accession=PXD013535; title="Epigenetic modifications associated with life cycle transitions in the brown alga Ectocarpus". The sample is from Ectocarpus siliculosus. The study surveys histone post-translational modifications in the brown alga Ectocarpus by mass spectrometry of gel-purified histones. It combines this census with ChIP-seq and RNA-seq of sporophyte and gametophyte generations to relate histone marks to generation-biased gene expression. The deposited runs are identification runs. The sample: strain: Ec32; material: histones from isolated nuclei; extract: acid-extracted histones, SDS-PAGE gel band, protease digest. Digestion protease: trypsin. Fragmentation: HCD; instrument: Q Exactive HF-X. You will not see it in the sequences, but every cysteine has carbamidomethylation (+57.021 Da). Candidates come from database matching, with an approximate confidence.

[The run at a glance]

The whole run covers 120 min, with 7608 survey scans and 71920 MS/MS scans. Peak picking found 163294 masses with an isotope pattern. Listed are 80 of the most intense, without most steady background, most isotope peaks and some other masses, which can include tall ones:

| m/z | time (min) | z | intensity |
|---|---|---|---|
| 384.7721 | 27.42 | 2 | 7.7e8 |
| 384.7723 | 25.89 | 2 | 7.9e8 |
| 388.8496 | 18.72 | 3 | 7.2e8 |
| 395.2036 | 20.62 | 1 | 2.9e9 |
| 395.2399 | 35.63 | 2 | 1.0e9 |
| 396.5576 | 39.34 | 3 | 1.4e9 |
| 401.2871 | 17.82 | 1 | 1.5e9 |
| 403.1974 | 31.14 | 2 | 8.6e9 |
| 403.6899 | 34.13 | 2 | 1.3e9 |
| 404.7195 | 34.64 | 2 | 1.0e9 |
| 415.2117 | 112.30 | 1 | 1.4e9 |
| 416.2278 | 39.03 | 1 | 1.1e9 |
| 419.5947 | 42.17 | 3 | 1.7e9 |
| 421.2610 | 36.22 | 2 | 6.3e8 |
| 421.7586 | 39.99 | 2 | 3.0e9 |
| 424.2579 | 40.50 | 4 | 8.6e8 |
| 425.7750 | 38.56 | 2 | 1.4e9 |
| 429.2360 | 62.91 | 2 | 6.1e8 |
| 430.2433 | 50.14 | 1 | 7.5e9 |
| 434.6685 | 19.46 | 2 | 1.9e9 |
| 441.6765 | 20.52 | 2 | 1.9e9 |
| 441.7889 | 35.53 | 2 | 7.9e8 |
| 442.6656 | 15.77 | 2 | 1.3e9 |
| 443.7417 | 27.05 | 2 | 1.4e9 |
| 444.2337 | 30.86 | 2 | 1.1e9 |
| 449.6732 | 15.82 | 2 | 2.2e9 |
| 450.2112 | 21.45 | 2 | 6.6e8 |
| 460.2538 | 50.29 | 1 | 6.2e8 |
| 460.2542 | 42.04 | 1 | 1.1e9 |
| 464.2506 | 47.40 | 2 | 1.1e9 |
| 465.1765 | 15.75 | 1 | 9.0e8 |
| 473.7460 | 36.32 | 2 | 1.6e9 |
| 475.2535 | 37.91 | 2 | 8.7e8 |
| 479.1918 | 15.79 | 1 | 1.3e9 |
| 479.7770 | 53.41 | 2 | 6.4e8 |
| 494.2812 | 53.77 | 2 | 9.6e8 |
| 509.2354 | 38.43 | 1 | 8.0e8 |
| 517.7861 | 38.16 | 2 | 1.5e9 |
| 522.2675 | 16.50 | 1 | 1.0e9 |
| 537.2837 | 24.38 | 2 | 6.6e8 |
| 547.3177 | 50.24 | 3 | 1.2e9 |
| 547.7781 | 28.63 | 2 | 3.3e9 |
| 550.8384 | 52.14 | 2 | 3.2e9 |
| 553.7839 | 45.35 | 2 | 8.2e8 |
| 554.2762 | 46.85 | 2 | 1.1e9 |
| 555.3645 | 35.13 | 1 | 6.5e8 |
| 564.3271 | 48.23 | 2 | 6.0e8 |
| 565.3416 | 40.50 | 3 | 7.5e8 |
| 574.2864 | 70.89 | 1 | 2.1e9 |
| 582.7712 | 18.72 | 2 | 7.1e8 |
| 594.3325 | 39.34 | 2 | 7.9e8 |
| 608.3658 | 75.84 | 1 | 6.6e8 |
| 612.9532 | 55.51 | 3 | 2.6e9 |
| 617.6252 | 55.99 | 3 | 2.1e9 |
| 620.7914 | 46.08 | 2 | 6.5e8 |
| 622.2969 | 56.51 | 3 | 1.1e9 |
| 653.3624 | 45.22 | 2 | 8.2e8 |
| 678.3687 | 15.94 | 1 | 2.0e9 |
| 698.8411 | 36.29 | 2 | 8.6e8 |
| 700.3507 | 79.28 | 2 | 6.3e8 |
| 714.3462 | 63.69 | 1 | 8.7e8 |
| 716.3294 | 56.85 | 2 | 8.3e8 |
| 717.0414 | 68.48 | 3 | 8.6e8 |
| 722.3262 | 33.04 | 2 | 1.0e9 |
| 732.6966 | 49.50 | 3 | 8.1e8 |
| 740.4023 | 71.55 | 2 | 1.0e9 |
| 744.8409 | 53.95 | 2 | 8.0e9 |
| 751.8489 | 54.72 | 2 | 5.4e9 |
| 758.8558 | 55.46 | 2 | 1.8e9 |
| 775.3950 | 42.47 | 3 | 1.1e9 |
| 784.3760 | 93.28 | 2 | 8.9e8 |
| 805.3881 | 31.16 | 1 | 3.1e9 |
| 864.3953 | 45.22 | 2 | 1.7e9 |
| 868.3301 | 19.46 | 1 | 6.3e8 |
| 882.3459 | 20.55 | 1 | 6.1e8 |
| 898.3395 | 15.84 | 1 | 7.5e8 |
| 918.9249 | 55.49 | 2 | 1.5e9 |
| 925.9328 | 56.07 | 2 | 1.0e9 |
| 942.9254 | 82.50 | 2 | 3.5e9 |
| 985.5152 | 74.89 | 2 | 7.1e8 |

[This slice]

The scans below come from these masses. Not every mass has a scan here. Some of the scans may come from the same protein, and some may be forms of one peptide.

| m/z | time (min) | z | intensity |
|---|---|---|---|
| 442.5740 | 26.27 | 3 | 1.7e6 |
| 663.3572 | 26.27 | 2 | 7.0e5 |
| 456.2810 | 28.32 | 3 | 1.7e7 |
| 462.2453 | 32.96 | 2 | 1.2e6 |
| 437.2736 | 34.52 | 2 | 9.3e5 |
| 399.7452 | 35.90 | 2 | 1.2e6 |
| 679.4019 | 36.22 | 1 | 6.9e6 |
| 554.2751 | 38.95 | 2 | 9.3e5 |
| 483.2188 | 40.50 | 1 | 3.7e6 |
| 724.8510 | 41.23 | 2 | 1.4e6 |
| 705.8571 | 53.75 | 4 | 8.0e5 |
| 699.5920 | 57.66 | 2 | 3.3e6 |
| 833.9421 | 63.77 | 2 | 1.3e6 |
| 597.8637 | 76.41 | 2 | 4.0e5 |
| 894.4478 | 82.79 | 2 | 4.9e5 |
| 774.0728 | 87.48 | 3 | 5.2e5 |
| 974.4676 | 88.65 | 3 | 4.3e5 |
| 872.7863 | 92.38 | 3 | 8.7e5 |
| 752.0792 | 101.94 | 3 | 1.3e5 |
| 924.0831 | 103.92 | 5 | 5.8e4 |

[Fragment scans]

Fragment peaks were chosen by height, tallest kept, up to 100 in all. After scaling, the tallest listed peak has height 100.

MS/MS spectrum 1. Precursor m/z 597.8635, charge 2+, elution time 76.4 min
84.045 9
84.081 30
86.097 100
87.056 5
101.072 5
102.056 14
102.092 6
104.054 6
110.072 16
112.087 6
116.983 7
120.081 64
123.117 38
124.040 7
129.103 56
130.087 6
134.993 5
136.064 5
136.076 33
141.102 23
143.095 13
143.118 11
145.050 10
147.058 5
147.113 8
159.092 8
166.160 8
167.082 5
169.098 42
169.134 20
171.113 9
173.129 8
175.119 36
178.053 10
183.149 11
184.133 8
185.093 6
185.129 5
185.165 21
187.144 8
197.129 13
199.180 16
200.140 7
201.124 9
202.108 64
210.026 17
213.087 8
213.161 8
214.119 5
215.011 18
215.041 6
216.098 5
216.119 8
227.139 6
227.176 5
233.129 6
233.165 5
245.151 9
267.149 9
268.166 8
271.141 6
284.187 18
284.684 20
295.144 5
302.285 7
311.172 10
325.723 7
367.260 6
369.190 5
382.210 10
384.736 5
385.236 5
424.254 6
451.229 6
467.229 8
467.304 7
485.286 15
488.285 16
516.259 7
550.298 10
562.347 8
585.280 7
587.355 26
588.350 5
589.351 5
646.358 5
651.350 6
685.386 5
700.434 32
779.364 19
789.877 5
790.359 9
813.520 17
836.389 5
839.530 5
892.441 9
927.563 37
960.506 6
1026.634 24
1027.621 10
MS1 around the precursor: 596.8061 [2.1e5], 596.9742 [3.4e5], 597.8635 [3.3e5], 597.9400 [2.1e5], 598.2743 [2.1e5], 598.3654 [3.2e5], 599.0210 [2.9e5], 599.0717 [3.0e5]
Peak assignments: 175.119 is y1 +R | 488.285 is y4 +ALE | 587.355 is y5 +V | 700.434 is y6 +L | 813.520 is y7 +L | 927.563 is y8 +N | 1026.634 is y9 +V | 562.347 is y10++ +P | 169.098 is b2 +AP | 268.166 is b3 +V | 382.210 is b4 +N | 141.102 is a2 | 589.351 is p-NH3++ | 311.172 is int PVN | 424.254 is int PVNL | 84.045 is imm(E-H2O) | 86.097 is imm(L/I) | 87.056 is imm(N) | 102.056 is imm(E) | 112.087 is imm(R-NH3)
Assignment: APVNLLVALER [secure]

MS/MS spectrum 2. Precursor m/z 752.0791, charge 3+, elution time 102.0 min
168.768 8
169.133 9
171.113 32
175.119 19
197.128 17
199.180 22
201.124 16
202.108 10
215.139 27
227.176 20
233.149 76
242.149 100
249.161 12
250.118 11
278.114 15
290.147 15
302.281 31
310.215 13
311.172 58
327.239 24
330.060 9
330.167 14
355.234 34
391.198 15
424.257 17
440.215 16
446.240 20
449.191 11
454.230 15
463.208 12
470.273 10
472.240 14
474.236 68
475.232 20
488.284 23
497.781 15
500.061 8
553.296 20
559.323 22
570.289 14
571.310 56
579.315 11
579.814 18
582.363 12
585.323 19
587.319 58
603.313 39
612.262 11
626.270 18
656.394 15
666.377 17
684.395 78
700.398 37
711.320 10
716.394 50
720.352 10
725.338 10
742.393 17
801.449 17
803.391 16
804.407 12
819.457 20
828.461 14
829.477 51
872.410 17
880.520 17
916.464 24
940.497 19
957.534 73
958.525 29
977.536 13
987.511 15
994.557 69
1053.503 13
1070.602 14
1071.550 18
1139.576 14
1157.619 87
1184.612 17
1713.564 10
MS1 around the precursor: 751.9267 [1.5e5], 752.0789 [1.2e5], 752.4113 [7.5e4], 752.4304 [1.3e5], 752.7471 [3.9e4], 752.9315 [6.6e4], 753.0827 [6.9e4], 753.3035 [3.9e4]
Peak assignments: 290.147 is y2 +RD | 488.284 is y4 +VV | 603.313 is y5 +D | 716.394 is y6 +L | 829.477 is y7 +L | 957.534 is y8 +Q | 227.176 is b2 +IL | 355.234 is b3 +Q | 582.363 is b5 +NL | 742.393 is b6 +C | 1184.612 is b11 | 470.273 is y4-H2O | 199.180 is a2 | 327.239 is a3
Assignment: ILQNLCGGTNIIQLLDVVRD [secure]

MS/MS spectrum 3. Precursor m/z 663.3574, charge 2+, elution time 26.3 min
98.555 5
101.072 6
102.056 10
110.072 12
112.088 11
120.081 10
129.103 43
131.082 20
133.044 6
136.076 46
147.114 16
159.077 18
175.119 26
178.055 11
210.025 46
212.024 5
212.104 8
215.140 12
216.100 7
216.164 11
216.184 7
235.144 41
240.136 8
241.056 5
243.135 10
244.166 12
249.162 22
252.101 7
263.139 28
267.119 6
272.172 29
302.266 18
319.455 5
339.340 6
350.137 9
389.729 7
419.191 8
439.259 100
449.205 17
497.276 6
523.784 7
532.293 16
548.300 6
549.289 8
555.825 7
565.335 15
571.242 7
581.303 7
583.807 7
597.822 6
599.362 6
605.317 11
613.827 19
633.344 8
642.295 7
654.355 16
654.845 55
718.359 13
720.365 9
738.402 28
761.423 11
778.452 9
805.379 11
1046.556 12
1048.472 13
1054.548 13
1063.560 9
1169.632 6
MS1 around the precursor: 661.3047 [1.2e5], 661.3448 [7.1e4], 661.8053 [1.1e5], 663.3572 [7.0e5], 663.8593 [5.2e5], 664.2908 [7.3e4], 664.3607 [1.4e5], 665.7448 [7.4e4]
Peak assignments: 175.119 is y1 +R | 272.172 is y2 +P | 565.335 is y4 +HR | 778.452 is y6 +NV | 389.729 is y6++ | 439.259 is y7++ +V | 1063.560 is y9 +AD | 532.293 is y9++ | 613.827 is y10++ +Y | 263.139 is b2 +VY | 449.205 is b4 +AD | 1054.548 is b9 | 548.300 is y4-NH3 | 761.423 is y6-NH3 | 1046.556 is y9-NH3 | 523.784 is y9-NH3++ | 605.317 is y10-NH3++ | 235.144 is a2 | 654.355 is p-H2O++ | 654.845 is p-NH3++ | 350.137 is int YAD | 110.072 is imm(H) | 112.088 is imm(R-NH3) | 136.076 is imm(Y)
Assignment: VYADVNVHRPR [secure]

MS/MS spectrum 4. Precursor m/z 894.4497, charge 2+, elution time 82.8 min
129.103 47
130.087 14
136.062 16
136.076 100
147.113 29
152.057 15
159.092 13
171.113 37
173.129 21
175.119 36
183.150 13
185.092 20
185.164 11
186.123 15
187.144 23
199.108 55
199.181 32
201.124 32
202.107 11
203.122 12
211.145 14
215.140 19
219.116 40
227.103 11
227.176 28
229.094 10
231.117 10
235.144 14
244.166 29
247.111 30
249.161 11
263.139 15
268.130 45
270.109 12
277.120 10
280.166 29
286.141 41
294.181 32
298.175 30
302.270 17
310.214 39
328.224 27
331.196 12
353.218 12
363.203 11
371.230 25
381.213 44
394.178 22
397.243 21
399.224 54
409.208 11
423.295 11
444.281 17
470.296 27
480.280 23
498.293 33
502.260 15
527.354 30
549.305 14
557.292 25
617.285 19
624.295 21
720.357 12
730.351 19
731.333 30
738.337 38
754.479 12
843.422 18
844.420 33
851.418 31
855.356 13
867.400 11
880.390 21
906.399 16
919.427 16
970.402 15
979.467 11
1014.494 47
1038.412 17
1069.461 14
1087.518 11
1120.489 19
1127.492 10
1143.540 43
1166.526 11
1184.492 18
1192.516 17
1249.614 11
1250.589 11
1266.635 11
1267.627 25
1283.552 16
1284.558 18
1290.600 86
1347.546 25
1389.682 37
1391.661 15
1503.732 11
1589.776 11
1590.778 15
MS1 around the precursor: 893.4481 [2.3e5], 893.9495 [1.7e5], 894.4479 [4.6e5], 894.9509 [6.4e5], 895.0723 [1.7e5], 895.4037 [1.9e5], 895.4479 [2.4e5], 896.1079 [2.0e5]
Peak assignments: 147.113 is y1 +K | 294.181 is y2 +F | 409.208 is y3 +D | 624.295 is y5 +NT | 738.337 is y6 +N | 851.418 is y7 +I | 1014.494 is y8 +Y | 1143.540 is y9 +E | 1290.600 is y10 +F | 1389.682 is y11 +V | 1589.776 is y13 +SL | 199.108 is b2 +TP | 286.141 is b3 +S | 399.224 is b4 +L | 498.293 is b5 +V | 129.103 is y1-H2O | 130.087 is y1-NH3 | 268.130 is b3-H2O | 381.213 is b4-H2O | 480.280 is b5-H2O | 171.113 is a2 | 371.230 is a4 | 470.296 is a5 | 280.166 is int PSL-H2O | 298.175 is int PSL | 397.243 is int PSLV | 136.076 is imm(Y) | 1590.778 is y13 M+1
Assignment: TPSLVFEYINNTDFK [secure]

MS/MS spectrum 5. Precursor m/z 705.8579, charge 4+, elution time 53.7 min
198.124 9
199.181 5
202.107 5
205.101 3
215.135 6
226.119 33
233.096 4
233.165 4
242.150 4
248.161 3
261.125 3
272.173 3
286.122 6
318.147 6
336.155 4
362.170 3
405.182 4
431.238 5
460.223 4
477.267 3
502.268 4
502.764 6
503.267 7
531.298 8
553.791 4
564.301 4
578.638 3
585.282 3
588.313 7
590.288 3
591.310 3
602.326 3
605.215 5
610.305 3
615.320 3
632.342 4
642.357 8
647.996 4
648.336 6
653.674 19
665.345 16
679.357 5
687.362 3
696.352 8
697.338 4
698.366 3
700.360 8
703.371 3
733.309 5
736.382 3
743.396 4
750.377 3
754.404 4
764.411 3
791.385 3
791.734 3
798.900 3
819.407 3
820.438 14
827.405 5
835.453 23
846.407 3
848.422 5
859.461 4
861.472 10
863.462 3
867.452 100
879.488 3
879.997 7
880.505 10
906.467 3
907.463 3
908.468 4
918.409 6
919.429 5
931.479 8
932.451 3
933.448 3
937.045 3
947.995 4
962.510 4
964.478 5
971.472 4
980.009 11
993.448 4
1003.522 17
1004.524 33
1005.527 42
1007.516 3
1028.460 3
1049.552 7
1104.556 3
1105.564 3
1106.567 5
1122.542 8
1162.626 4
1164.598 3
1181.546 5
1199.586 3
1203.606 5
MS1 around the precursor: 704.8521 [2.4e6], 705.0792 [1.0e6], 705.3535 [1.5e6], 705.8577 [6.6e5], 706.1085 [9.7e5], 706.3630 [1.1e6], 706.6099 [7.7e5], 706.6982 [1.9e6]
Peak assignments: no assignments
Assignment: not identified

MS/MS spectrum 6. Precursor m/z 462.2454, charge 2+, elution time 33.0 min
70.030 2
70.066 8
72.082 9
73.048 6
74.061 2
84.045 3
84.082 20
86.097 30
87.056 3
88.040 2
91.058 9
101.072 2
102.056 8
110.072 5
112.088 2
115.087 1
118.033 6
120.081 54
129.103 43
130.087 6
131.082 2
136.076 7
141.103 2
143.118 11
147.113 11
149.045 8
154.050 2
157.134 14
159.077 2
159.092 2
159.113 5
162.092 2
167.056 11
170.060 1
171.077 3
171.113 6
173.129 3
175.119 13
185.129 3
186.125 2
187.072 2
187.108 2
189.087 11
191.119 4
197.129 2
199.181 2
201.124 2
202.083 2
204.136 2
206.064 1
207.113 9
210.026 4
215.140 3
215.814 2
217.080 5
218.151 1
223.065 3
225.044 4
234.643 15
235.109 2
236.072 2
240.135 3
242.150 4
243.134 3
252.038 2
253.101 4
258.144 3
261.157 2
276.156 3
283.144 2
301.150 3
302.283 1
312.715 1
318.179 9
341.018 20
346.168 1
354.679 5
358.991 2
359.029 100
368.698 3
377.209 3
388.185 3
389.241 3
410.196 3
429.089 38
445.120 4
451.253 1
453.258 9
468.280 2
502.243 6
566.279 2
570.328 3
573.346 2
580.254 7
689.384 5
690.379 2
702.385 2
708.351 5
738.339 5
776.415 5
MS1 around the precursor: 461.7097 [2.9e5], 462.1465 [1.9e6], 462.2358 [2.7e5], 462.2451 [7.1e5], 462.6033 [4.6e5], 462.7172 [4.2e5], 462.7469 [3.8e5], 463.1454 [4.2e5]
Peak assignments: 147.113 is y1 +K | 276.156 is y2 +E | 389.241 is y3 +I | 689.384 is y6 +SNV | 776.415 is y7 +S | 235.109 is b2 +FS | 129.103 is y1-H2O | 130.087 is y1-NH3 | 258.144 is y2-H2O | 207.113 is a2 | 301.150 is int SNV | 388.185 is int SSNV | 72.082 is imm(V) | 84.045 is imm(E-H2O) | 84.082 is imm(K-NH3) | 86.097 is imm(L/I) | 87.056 is imm(N) | 102.056 is imm(E) | 120.081 is imm(F)
Assignment: FSSNVIEK [probable]

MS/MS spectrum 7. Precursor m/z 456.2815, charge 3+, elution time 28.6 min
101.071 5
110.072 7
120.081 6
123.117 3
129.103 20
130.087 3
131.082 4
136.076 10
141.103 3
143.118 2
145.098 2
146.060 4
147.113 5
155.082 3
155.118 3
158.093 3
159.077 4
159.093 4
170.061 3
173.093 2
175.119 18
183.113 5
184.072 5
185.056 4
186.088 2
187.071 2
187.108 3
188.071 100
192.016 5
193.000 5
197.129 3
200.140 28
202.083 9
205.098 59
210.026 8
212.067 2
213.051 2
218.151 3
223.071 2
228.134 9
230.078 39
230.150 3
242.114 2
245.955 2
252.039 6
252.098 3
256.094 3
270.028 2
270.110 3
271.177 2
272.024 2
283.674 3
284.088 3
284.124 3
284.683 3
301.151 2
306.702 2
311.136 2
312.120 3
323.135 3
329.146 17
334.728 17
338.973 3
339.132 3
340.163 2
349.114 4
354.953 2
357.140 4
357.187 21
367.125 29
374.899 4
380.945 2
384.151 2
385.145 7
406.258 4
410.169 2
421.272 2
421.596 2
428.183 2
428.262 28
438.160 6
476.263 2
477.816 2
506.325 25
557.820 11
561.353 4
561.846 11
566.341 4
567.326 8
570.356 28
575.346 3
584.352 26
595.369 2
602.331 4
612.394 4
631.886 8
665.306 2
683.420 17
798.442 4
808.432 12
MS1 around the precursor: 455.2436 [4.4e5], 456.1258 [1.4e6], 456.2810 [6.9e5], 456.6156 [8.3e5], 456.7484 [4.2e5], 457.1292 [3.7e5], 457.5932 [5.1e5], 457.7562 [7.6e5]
Peak assignments: 175.119 is y1 +R | 612.394 is y5 | 306.702 is y5++ | 477.816 is y8++ +TKI | 506.325 is y9++ +G | 158.093 is y1-NH3 | 271.177 is y2-NH3 | 595.369 is y5-NH3 | 143.118 is a2
Assignment: VAAGGGTKIGPR[Methyl]LR [outside chance]

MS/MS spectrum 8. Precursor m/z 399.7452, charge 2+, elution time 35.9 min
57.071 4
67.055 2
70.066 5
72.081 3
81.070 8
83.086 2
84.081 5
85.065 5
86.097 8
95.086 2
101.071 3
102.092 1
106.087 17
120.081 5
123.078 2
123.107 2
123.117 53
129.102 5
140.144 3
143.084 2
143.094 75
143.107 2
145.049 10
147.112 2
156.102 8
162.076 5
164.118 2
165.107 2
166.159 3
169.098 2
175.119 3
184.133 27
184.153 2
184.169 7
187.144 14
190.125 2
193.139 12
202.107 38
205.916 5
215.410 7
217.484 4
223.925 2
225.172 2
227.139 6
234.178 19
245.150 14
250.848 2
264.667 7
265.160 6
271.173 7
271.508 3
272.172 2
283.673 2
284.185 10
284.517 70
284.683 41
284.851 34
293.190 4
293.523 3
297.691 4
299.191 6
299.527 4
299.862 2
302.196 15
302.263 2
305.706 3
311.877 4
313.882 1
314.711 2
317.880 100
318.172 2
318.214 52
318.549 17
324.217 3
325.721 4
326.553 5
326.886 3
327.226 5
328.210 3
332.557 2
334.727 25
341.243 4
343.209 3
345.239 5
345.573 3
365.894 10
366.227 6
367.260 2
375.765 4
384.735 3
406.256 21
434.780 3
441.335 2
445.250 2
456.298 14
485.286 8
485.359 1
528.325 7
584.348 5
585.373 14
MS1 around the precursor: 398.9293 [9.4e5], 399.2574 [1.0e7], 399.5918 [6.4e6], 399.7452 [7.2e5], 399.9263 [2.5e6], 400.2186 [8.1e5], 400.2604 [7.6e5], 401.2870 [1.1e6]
Peak assignments: 175.119 is y1 +R | 272.172 is y2 +P | 343.209 is y3 +A | 456.298 is y4 +L | 584.348 is y5 +Q | 187.144 is a2 | 70.066 is imm(P) | 86.097 is imm(L/I) | 101.071 is imm(Q)
Assignment: TLQLAPR [probable]

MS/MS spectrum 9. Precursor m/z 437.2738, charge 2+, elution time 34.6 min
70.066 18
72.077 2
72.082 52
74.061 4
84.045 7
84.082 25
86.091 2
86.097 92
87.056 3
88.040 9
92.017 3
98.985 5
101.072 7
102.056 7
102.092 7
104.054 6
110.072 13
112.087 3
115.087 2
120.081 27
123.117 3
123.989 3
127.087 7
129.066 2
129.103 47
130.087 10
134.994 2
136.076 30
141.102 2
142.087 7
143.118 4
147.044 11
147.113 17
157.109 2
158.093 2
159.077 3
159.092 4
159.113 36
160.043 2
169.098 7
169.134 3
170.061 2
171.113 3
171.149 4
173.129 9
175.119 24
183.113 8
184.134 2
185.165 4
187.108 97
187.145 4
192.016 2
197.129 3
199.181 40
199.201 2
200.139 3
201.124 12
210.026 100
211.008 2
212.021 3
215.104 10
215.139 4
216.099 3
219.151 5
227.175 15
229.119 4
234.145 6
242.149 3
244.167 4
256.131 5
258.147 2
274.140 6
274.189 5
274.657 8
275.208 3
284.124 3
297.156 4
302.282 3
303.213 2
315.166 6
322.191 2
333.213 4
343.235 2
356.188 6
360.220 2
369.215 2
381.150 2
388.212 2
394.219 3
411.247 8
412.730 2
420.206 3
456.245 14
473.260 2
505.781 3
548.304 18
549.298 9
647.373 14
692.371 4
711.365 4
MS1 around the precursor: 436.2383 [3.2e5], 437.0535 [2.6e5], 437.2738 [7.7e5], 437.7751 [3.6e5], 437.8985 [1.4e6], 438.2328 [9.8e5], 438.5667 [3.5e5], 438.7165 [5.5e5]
Peak assignments: 147.113 is y1 +K | 234.145 is y2 +S | 333.213 is y3 +V | 548.304 is y5 +SQ | 274.657 is y5++ | 647.373 is y6 +V | 227.175 is b2 +LL | 129.103 is y1-H2O | 130.087 is y1-NH3 | 199.181 is a2 | 297.156 is int VSQ-H2O | 315.166 is int VSQ | 72.082 is imm(V) | 84.045 is imm(Q-NH3) | 84.082 is imm(K-NH3) | 86.097 is imm(L/I) | 101.072 is imm(Q)
Assignment: LLVSQVSK [probable]

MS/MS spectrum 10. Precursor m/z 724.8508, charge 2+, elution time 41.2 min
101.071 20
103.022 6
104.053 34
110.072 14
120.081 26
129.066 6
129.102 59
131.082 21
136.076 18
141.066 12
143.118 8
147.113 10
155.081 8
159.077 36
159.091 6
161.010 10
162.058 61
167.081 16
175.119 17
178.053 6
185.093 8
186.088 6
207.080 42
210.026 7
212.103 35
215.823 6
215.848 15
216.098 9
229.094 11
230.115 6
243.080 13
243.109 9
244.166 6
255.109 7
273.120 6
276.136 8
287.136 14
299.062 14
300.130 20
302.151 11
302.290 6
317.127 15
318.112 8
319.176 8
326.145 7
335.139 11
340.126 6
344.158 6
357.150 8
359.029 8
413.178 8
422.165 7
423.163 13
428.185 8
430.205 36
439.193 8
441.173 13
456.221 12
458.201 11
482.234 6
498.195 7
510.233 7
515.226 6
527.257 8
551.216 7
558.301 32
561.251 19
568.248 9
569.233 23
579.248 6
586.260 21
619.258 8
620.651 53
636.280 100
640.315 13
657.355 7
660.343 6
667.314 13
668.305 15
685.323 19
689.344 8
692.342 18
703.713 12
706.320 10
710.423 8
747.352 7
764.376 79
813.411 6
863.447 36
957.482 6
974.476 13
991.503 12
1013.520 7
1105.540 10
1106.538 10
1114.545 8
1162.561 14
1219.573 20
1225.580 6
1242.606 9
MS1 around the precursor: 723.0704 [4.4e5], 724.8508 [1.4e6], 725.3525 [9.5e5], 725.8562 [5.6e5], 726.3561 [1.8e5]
Peak assignments: no assignments
Assignment: none found

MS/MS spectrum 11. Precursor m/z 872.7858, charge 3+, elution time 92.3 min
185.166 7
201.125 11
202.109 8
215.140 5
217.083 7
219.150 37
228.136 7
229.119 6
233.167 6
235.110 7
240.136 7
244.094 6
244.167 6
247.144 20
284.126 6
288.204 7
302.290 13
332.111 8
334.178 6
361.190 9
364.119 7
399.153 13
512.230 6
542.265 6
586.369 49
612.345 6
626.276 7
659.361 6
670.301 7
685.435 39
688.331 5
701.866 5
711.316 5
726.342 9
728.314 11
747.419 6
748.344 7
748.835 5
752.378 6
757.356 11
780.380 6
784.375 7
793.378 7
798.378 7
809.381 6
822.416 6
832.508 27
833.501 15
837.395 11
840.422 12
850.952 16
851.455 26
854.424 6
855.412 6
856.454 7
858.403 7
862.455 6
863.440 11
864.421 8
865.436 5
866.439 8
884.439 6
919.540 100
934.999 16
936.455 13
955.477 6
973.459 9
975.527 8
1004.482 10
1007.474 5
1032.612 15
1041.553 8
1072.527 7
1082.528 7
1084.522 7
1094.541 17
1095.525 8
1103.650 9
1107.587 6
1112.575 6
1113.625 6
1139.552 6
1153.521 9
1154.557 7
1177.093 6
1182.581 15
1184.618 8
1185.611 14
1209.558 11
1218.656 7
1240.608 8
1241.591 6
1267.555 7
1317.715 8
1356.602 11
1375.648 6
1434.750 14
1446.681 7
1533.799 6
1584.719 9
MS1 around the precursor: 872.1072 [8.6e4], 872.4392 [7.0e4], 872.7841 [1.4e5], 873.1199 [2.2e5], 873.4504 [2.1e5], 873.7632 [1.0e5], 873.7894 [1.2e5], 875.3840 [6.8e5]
Peak assignments: 288.204 is y2 +LR | 586.369 is y5 +GQL | 685.435 is y6 +V | 832.508 is y7 +F | 919.540 is y8 +S | 1032.612 is y9 +I | 1103.650 is y10 +A | 1434.750 is y13 +SED | 1533.799 is y14 +V | 1185.611 is y21++ | 247.144 is b2 +FV | 361.190 is b3 +N | 542.265 is b9++ | 1182.581 is b10 +V | 757.356 is b13++ +SED | 1584.719 is b14 +A | 1177.093 is y21-NH3++ | 748.344 is b13-H2O++ | 748.835 is b13-NH3++ | 1007.474 is b18-NH3++ | 219.150 is a2 | 332.111 is int SED | 334.178 is int SFV
Assignment: FVNTENQHLVSEDAISFVGQLLR [secure]

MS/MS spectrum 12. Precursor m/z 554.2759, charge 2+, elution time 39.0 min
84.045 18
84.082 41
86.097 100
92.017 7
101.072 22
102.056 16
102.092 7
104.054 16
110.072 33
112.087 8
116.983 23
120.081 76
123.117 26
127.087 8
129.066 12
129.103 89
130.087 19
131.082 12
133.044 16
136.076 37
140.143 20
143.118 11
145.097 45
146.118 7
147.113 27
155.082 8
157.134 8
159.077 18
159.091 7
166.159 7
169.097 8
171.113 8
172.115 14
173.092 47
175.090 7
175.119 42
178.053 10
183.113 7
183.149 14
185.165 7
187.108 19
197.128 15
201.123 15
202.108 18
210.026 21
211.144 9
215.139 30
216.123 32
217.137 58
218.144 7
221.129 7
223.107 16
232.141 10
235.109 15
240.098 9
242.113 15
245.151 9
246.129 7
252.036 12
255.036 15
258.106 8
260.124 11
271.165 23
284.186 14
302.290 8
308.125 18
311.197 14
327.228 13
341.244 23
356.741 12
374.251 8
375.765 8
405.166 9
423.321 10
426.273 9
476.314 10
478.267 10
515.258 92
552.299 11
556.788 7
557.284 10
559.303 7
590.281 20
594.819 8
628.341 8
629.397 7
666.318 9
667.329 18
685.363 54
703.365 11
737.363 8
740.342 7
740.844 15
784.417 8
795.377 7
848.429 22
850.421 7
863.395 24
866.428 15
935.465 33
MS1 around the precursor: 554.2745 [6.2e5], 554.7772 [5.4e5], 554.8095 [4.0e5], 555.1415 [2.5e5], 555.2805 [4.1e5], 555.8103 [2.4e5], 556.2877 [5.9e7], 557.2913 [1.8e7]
Peak assignments: 175.119 is y1 +R | 232.141 is y2 +G | 515.258 is y5 +PGE | 628.341 is y6 +L | 685.363 is y7 +G | 848.429 is y8 +Y | 935.465 is y9 +S | 173.092 is b2 +TA | 260.124 is b3 +S | 155.082 is b2-H2O | 242.113 is b3-H2O | 145.097 is a2 | 308.125 is int SYG | 84.045 is imm(E-H2O) | 86.097 is imm(L/I) | 102.056 is imm(E) | 112.087 is imm(R-NH3) | 136.076 is imm(Y)
Assignment: TASYGLPGEGR [secure]

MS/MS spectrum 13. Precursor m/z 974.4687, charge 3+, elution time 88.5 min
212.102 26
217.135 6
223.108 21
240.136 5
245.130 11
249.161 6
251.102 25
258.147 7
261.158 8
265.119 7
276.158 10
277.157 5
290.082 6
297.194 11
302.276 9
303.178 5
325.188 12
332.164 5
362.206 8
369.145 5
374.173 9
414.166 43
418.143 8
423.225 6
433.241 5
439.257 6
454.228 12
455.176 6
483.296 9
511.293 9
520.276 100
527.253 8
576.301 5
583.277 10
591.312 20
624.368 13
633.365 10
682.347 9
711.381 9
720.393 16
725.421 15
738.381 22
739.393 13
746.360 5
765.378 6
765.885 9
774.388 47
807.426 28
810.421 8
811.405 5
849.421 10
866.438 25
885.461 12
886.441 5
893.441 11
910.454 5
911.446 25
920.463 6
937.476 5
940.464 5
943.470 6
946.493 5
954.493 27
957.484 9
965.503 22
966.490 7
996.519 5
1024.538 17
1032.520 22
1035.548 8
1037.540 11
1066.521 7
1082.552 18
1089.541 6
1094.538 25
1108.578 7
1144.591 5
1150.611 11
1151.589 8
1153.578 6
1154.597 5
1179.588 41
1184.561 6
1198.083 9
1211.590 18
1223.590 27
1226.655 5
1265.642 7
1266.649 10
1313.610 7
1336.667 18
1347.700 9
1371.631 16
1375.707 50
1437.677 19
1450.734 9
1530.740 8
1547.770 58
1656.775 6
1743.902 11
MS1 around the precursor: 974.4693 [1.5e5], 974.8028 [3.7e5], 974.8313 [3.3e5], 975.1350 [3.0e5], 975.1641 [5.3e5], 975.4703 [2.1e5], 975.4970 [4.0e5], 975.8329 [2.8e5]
Peak assignments: 276.158 is y2 +EK | 423.225 is y3 +F | 520.276 is y4 +P | 633.365 is y5 +L | 720.393 is y6 +S | 807.426 is y7 +S | 954.493 is y8 +F | 1082.552 is y9 +Q | 1211.590 is y10 +E | 1371.631 is y11 +C | 1656.775 is y14 +GDL | 1198.083 is y21++ | 251.102 is b2 +SY | 414.166 is b3 +Y | 527.253 is b4 +L | 1037.540 is b9 | 1150.611 is b10 +I | 1265.642 is b11 +D | 1437.677 is b13 +GD | 258.147 is y2-H2O | 937.476 is y8-NH3 | 920.463 is b8-H2O | 223.108 is a2 | 297.194 is int PAK | 374.173 is int PFE | 624.368 is int PAKDVI | 1266.649 is b11 M+1
Assignment: SYYLPAKDVIDGDLCEQFSSLPFEK [secure]
Likely also present: TGKPVEICFFPVPNLEEVQFGTATNK (3+, m/z 974.83): 261.158 is y2 | 362.206 is y3 | 433.241 is y4 | 483.296 is b5 | 591.312 is y6 | 725.421 is b7 | 738.381 is y7 | 866.438 is y8 | 965.503 is y9 | 1032.520 is b9 | 1179.588 is b10 | 1223.590 is y11 | 1336.667 is y12 | 1375.707 is b12 | 1547.770 is y14 | 1743.902 is y16

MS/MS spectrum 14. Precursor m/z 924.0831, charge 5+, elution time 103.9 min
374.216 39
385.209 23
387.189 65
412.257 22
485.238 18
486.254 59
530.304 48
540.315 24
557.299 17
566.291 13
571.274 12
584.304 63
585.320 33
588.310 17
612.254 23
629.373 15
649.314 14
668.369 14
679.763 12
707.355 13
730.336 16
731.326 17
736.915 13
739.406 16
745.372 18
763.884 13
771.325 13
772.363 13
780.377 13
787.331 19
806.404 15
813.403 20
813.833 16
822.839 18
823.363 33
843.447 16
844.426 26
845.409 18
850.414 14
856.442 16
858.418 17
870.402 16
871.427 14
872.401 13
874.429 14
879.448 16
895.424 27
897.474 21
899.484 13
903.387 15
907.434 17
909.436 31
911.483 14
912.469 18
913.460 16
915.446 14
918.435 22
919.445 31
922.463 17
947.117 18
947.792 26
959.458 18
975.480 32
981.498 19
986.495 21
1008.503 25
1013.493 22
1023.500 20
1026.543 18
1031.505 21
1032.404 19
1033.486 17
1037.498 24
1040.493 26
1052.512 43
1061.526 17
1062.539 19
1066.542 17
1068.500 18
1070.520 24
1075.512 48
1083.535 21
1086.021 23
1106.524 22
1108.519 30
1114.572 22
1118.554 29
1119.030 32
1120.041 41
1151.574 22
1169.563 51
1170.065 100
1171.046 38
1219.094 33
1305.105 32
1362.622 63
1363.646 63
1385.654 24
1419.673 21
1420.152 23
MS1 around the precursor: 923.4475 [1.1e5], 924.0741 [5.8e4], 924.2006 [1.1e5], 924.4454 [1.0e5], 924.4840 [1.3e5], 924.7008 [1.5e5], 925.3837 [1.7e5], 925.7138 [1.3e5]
Peak assignments: no assignments
Assignment: none found

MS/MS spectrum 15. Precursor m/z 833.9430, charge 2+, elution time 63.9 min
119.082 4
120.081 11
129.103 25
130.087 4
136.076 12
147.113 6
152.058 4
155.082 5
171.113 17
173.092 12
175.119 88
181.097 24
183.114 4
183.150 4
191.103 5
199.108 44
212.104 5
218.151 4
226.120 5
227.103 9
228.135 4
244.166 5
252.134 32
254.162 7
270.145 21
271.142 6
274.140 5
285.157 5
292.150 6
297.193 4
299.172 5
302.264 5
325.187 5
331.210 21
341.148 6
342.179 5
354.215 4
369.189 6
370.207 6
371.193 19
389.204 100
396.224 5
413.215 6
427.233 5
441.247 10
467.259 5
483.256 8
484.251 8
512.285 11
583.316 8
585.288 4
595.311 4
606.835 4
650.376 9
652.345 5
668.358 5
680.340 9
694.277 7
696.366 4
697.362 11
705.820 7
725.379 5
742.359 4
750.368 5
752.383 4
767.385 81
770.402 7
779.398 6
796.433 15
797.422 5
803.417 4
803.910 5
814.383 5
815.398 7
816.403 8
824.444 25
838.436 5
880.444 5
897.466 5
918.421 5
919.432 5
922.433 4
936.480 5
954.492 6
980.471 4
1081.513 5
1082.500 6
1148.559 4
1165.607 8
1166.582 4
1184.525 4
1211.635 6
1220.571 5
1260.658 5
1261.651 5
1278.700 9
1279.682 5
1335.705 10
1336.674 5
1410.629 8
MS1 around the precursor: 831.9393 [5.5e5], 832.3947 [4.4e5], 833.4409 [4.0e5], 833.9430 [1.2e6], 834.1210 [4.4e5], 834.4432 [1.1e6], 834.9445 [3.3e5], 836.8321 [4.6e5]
Peak assignments: 191.103 is y2 +AT | 292.150 is y3 +T | 389.204 is y4 +P | 770.402 is y9 | 228.135 is b3 +VGA | 299.172 is b4 +A | 370.207 is b5 +A | 441.247 is b6 +A | 512.285 is b7 +A | 583.316 is b8 +A | 697.362 is b9 +N | 796.433 is b10 +V | 897.466 is b11 +T | 954.492 is b12 +G | 1165.607 is b15 +PGG | 1278.700 is b16 +I | 173.092 is y2-H2O | 274.140 is y3-H2O | 371.193 is y4-H2O | 752.383 is y9-H2O | 1279.682 is y15-H2O | 680.340 is b9-NH3 | 779.398 is b10-NH3 | 880.444 is b11-NH3 | 936.480 is b12-H2O | 1148.559 is b15-NH3 | 1260.658 is b16-H2O | 1261.651 is b16-NH3 | 129.103 is a2 | 212.104 is int GPG | 252.134 is int PTA-H2O | 270.145 is int PTA | 271.142 is int GAAA | 285.157 is int ANV | 325.187 is int PGGI
Assignment: VGAAAAAANVTGPGGIPTAT [secure]

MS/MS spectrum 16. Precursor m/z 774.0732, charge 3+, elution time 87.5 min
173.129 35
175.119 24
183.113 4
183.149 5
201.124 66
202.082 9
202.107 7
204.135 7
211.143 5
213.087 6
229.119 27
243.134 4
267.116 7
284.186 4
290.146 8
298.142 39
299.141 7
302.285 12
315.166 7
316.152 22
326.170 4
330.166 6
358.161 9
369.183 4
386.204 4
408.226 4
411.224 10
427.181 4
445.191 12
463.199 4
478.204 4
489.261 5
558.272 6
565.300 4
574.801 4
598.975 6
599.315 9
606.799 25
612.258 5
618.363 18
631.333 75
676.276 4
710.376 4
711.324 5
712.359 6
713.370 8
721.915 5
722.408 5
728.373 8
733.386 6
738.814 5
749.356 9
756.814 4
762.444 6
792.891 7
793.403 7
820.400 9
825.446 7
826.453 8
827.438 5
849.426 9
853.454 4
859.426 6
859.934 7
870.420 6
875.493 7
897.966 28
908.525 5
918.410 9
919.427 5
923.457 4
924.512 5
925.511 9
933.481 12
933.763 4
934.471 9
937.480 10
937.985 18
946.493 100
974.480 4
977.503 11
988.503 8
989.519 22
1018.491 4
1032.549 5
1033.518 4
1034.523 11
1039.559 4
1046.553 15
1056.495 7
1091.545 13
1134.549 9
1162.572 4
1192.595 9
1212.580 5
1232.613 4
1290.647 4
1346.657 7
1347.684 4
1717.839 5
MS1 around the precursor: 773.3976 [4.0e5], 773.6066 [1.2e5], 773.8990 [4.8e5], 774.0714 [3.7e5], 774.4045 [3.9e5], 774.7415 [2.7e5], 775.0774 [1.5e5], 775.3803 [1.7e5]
Peak assignments: 175.119 is y1 +R | 290.146 is y2 +D | 728.373 is y12++ | 792.891 is y13++ +E | 897.966 is y15++ +PL | 946.493 is y16++ +P | 1046.553 is y18++ +SL | 229.119 is b2 +DL | 316.152 is b3 +S | 937.480 is y16-H2O++ | 937.985 is y16-NH3++ | 298.142 is b3-H2O | 411.224 is b4-H2O | 201.124 is a2 | 358.161 is int LED | 427.181 is int EEAP
Assignment: DLSLPPLEEEAPEIVRLEDR [probable]

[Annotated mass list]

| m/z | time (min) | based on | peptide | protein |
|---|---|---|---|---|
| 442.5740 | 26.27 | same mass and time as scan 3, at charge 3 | VYADVNVHRPR | non-specific serine/threonine protein kinase (D8LGL7) |
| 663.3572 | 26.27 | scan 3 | VYADVNVHRPR | non-specific serine/threonine protein kinase (D8LGL7) |
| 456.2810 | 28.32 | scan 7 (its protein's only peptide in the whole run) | VAAGGGTKIGPR[Methyl]LR (only a guess) | Uncharacterized protein (D8LCJ3), if the peptide is right (rests on one peptide) |
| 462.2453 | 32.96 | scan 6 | FSSNVIEK | PUM-HD domain-containing protein (D8LGB6) |
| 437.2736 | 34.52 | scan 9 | LLVSQVSK | PUM-HD domain-containing protein (D8LGB6) |
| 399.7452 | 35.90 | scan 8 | TLQLAPR | PUM-HD domain-containing protein (D8LGB6) |
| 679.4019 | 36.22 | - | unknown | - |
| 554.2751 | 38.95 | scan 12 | TASYGLPGEGR | EsV-1-7 (D8LKX9) |
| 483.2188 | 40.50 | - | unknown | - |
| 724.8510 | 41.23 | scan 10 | unknown | - |
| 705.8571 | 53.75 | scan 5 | unknown | - |
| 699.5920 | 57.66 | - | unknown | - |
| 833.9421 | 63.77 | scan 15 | VGAAAAAANVTGPGGIPTAT | Store-operated calcium entry-associated regulatory factor (D7FTF2) |
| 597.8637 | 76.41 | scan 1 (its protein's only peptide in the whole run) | APVNLLVALER | START domain-containing protein (D8LAW9) (rests on one peptide) |
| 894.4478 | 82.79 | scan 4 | TPSLVFEYINNTDFK | non-specific serine/threonine protein kinase (D8LGL7) |
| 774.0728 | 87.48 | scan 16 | DLSLPPLEEEAPEIVRLEDR | EsV-1-7 (D8LKX9) |
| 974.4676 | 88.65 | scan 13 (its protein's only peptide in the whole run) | SYYLPAKDVIDGDLCEQFSSLPFEK | Spliceosomal protein sap, putative (D7G4R9) (rests on one peptide) |
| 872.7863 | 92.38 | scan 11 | FVNTENQHLVSEDAISFVGQLLR | non-specific serine/threonine protein kinase (D8LGL7) |
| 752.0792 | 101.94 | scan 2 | ILQNLCGGTNIIQLLDVVRD | non-specific serine/threonine protein kinase (D8LGL7) |
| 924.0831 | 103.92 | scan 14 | unknown | - |

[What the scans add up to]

- Scans 2, 3, 4 and 11: 4 peptides of non-specific serine/threonine protein kinase (Esi_0174_0014, D8LGL7). These scans cover residues 6-16, 79-98, 103-117 and 279-301 of its 360 residues.
- Scans 6, 8 and 9: 3 peptides of PUM-HD domain-containing protein (Esi_0165_0044, D8LGB6). These scans cover residues 33-40, 86-93 and 132-138 of its 183 residues.
- Scans 12 and 16: 2 peptides of EsV-1-7 (Esi_0031_0115, D8LKX9). These scans cover residues 92-111 and 187-197 of its 217 residues.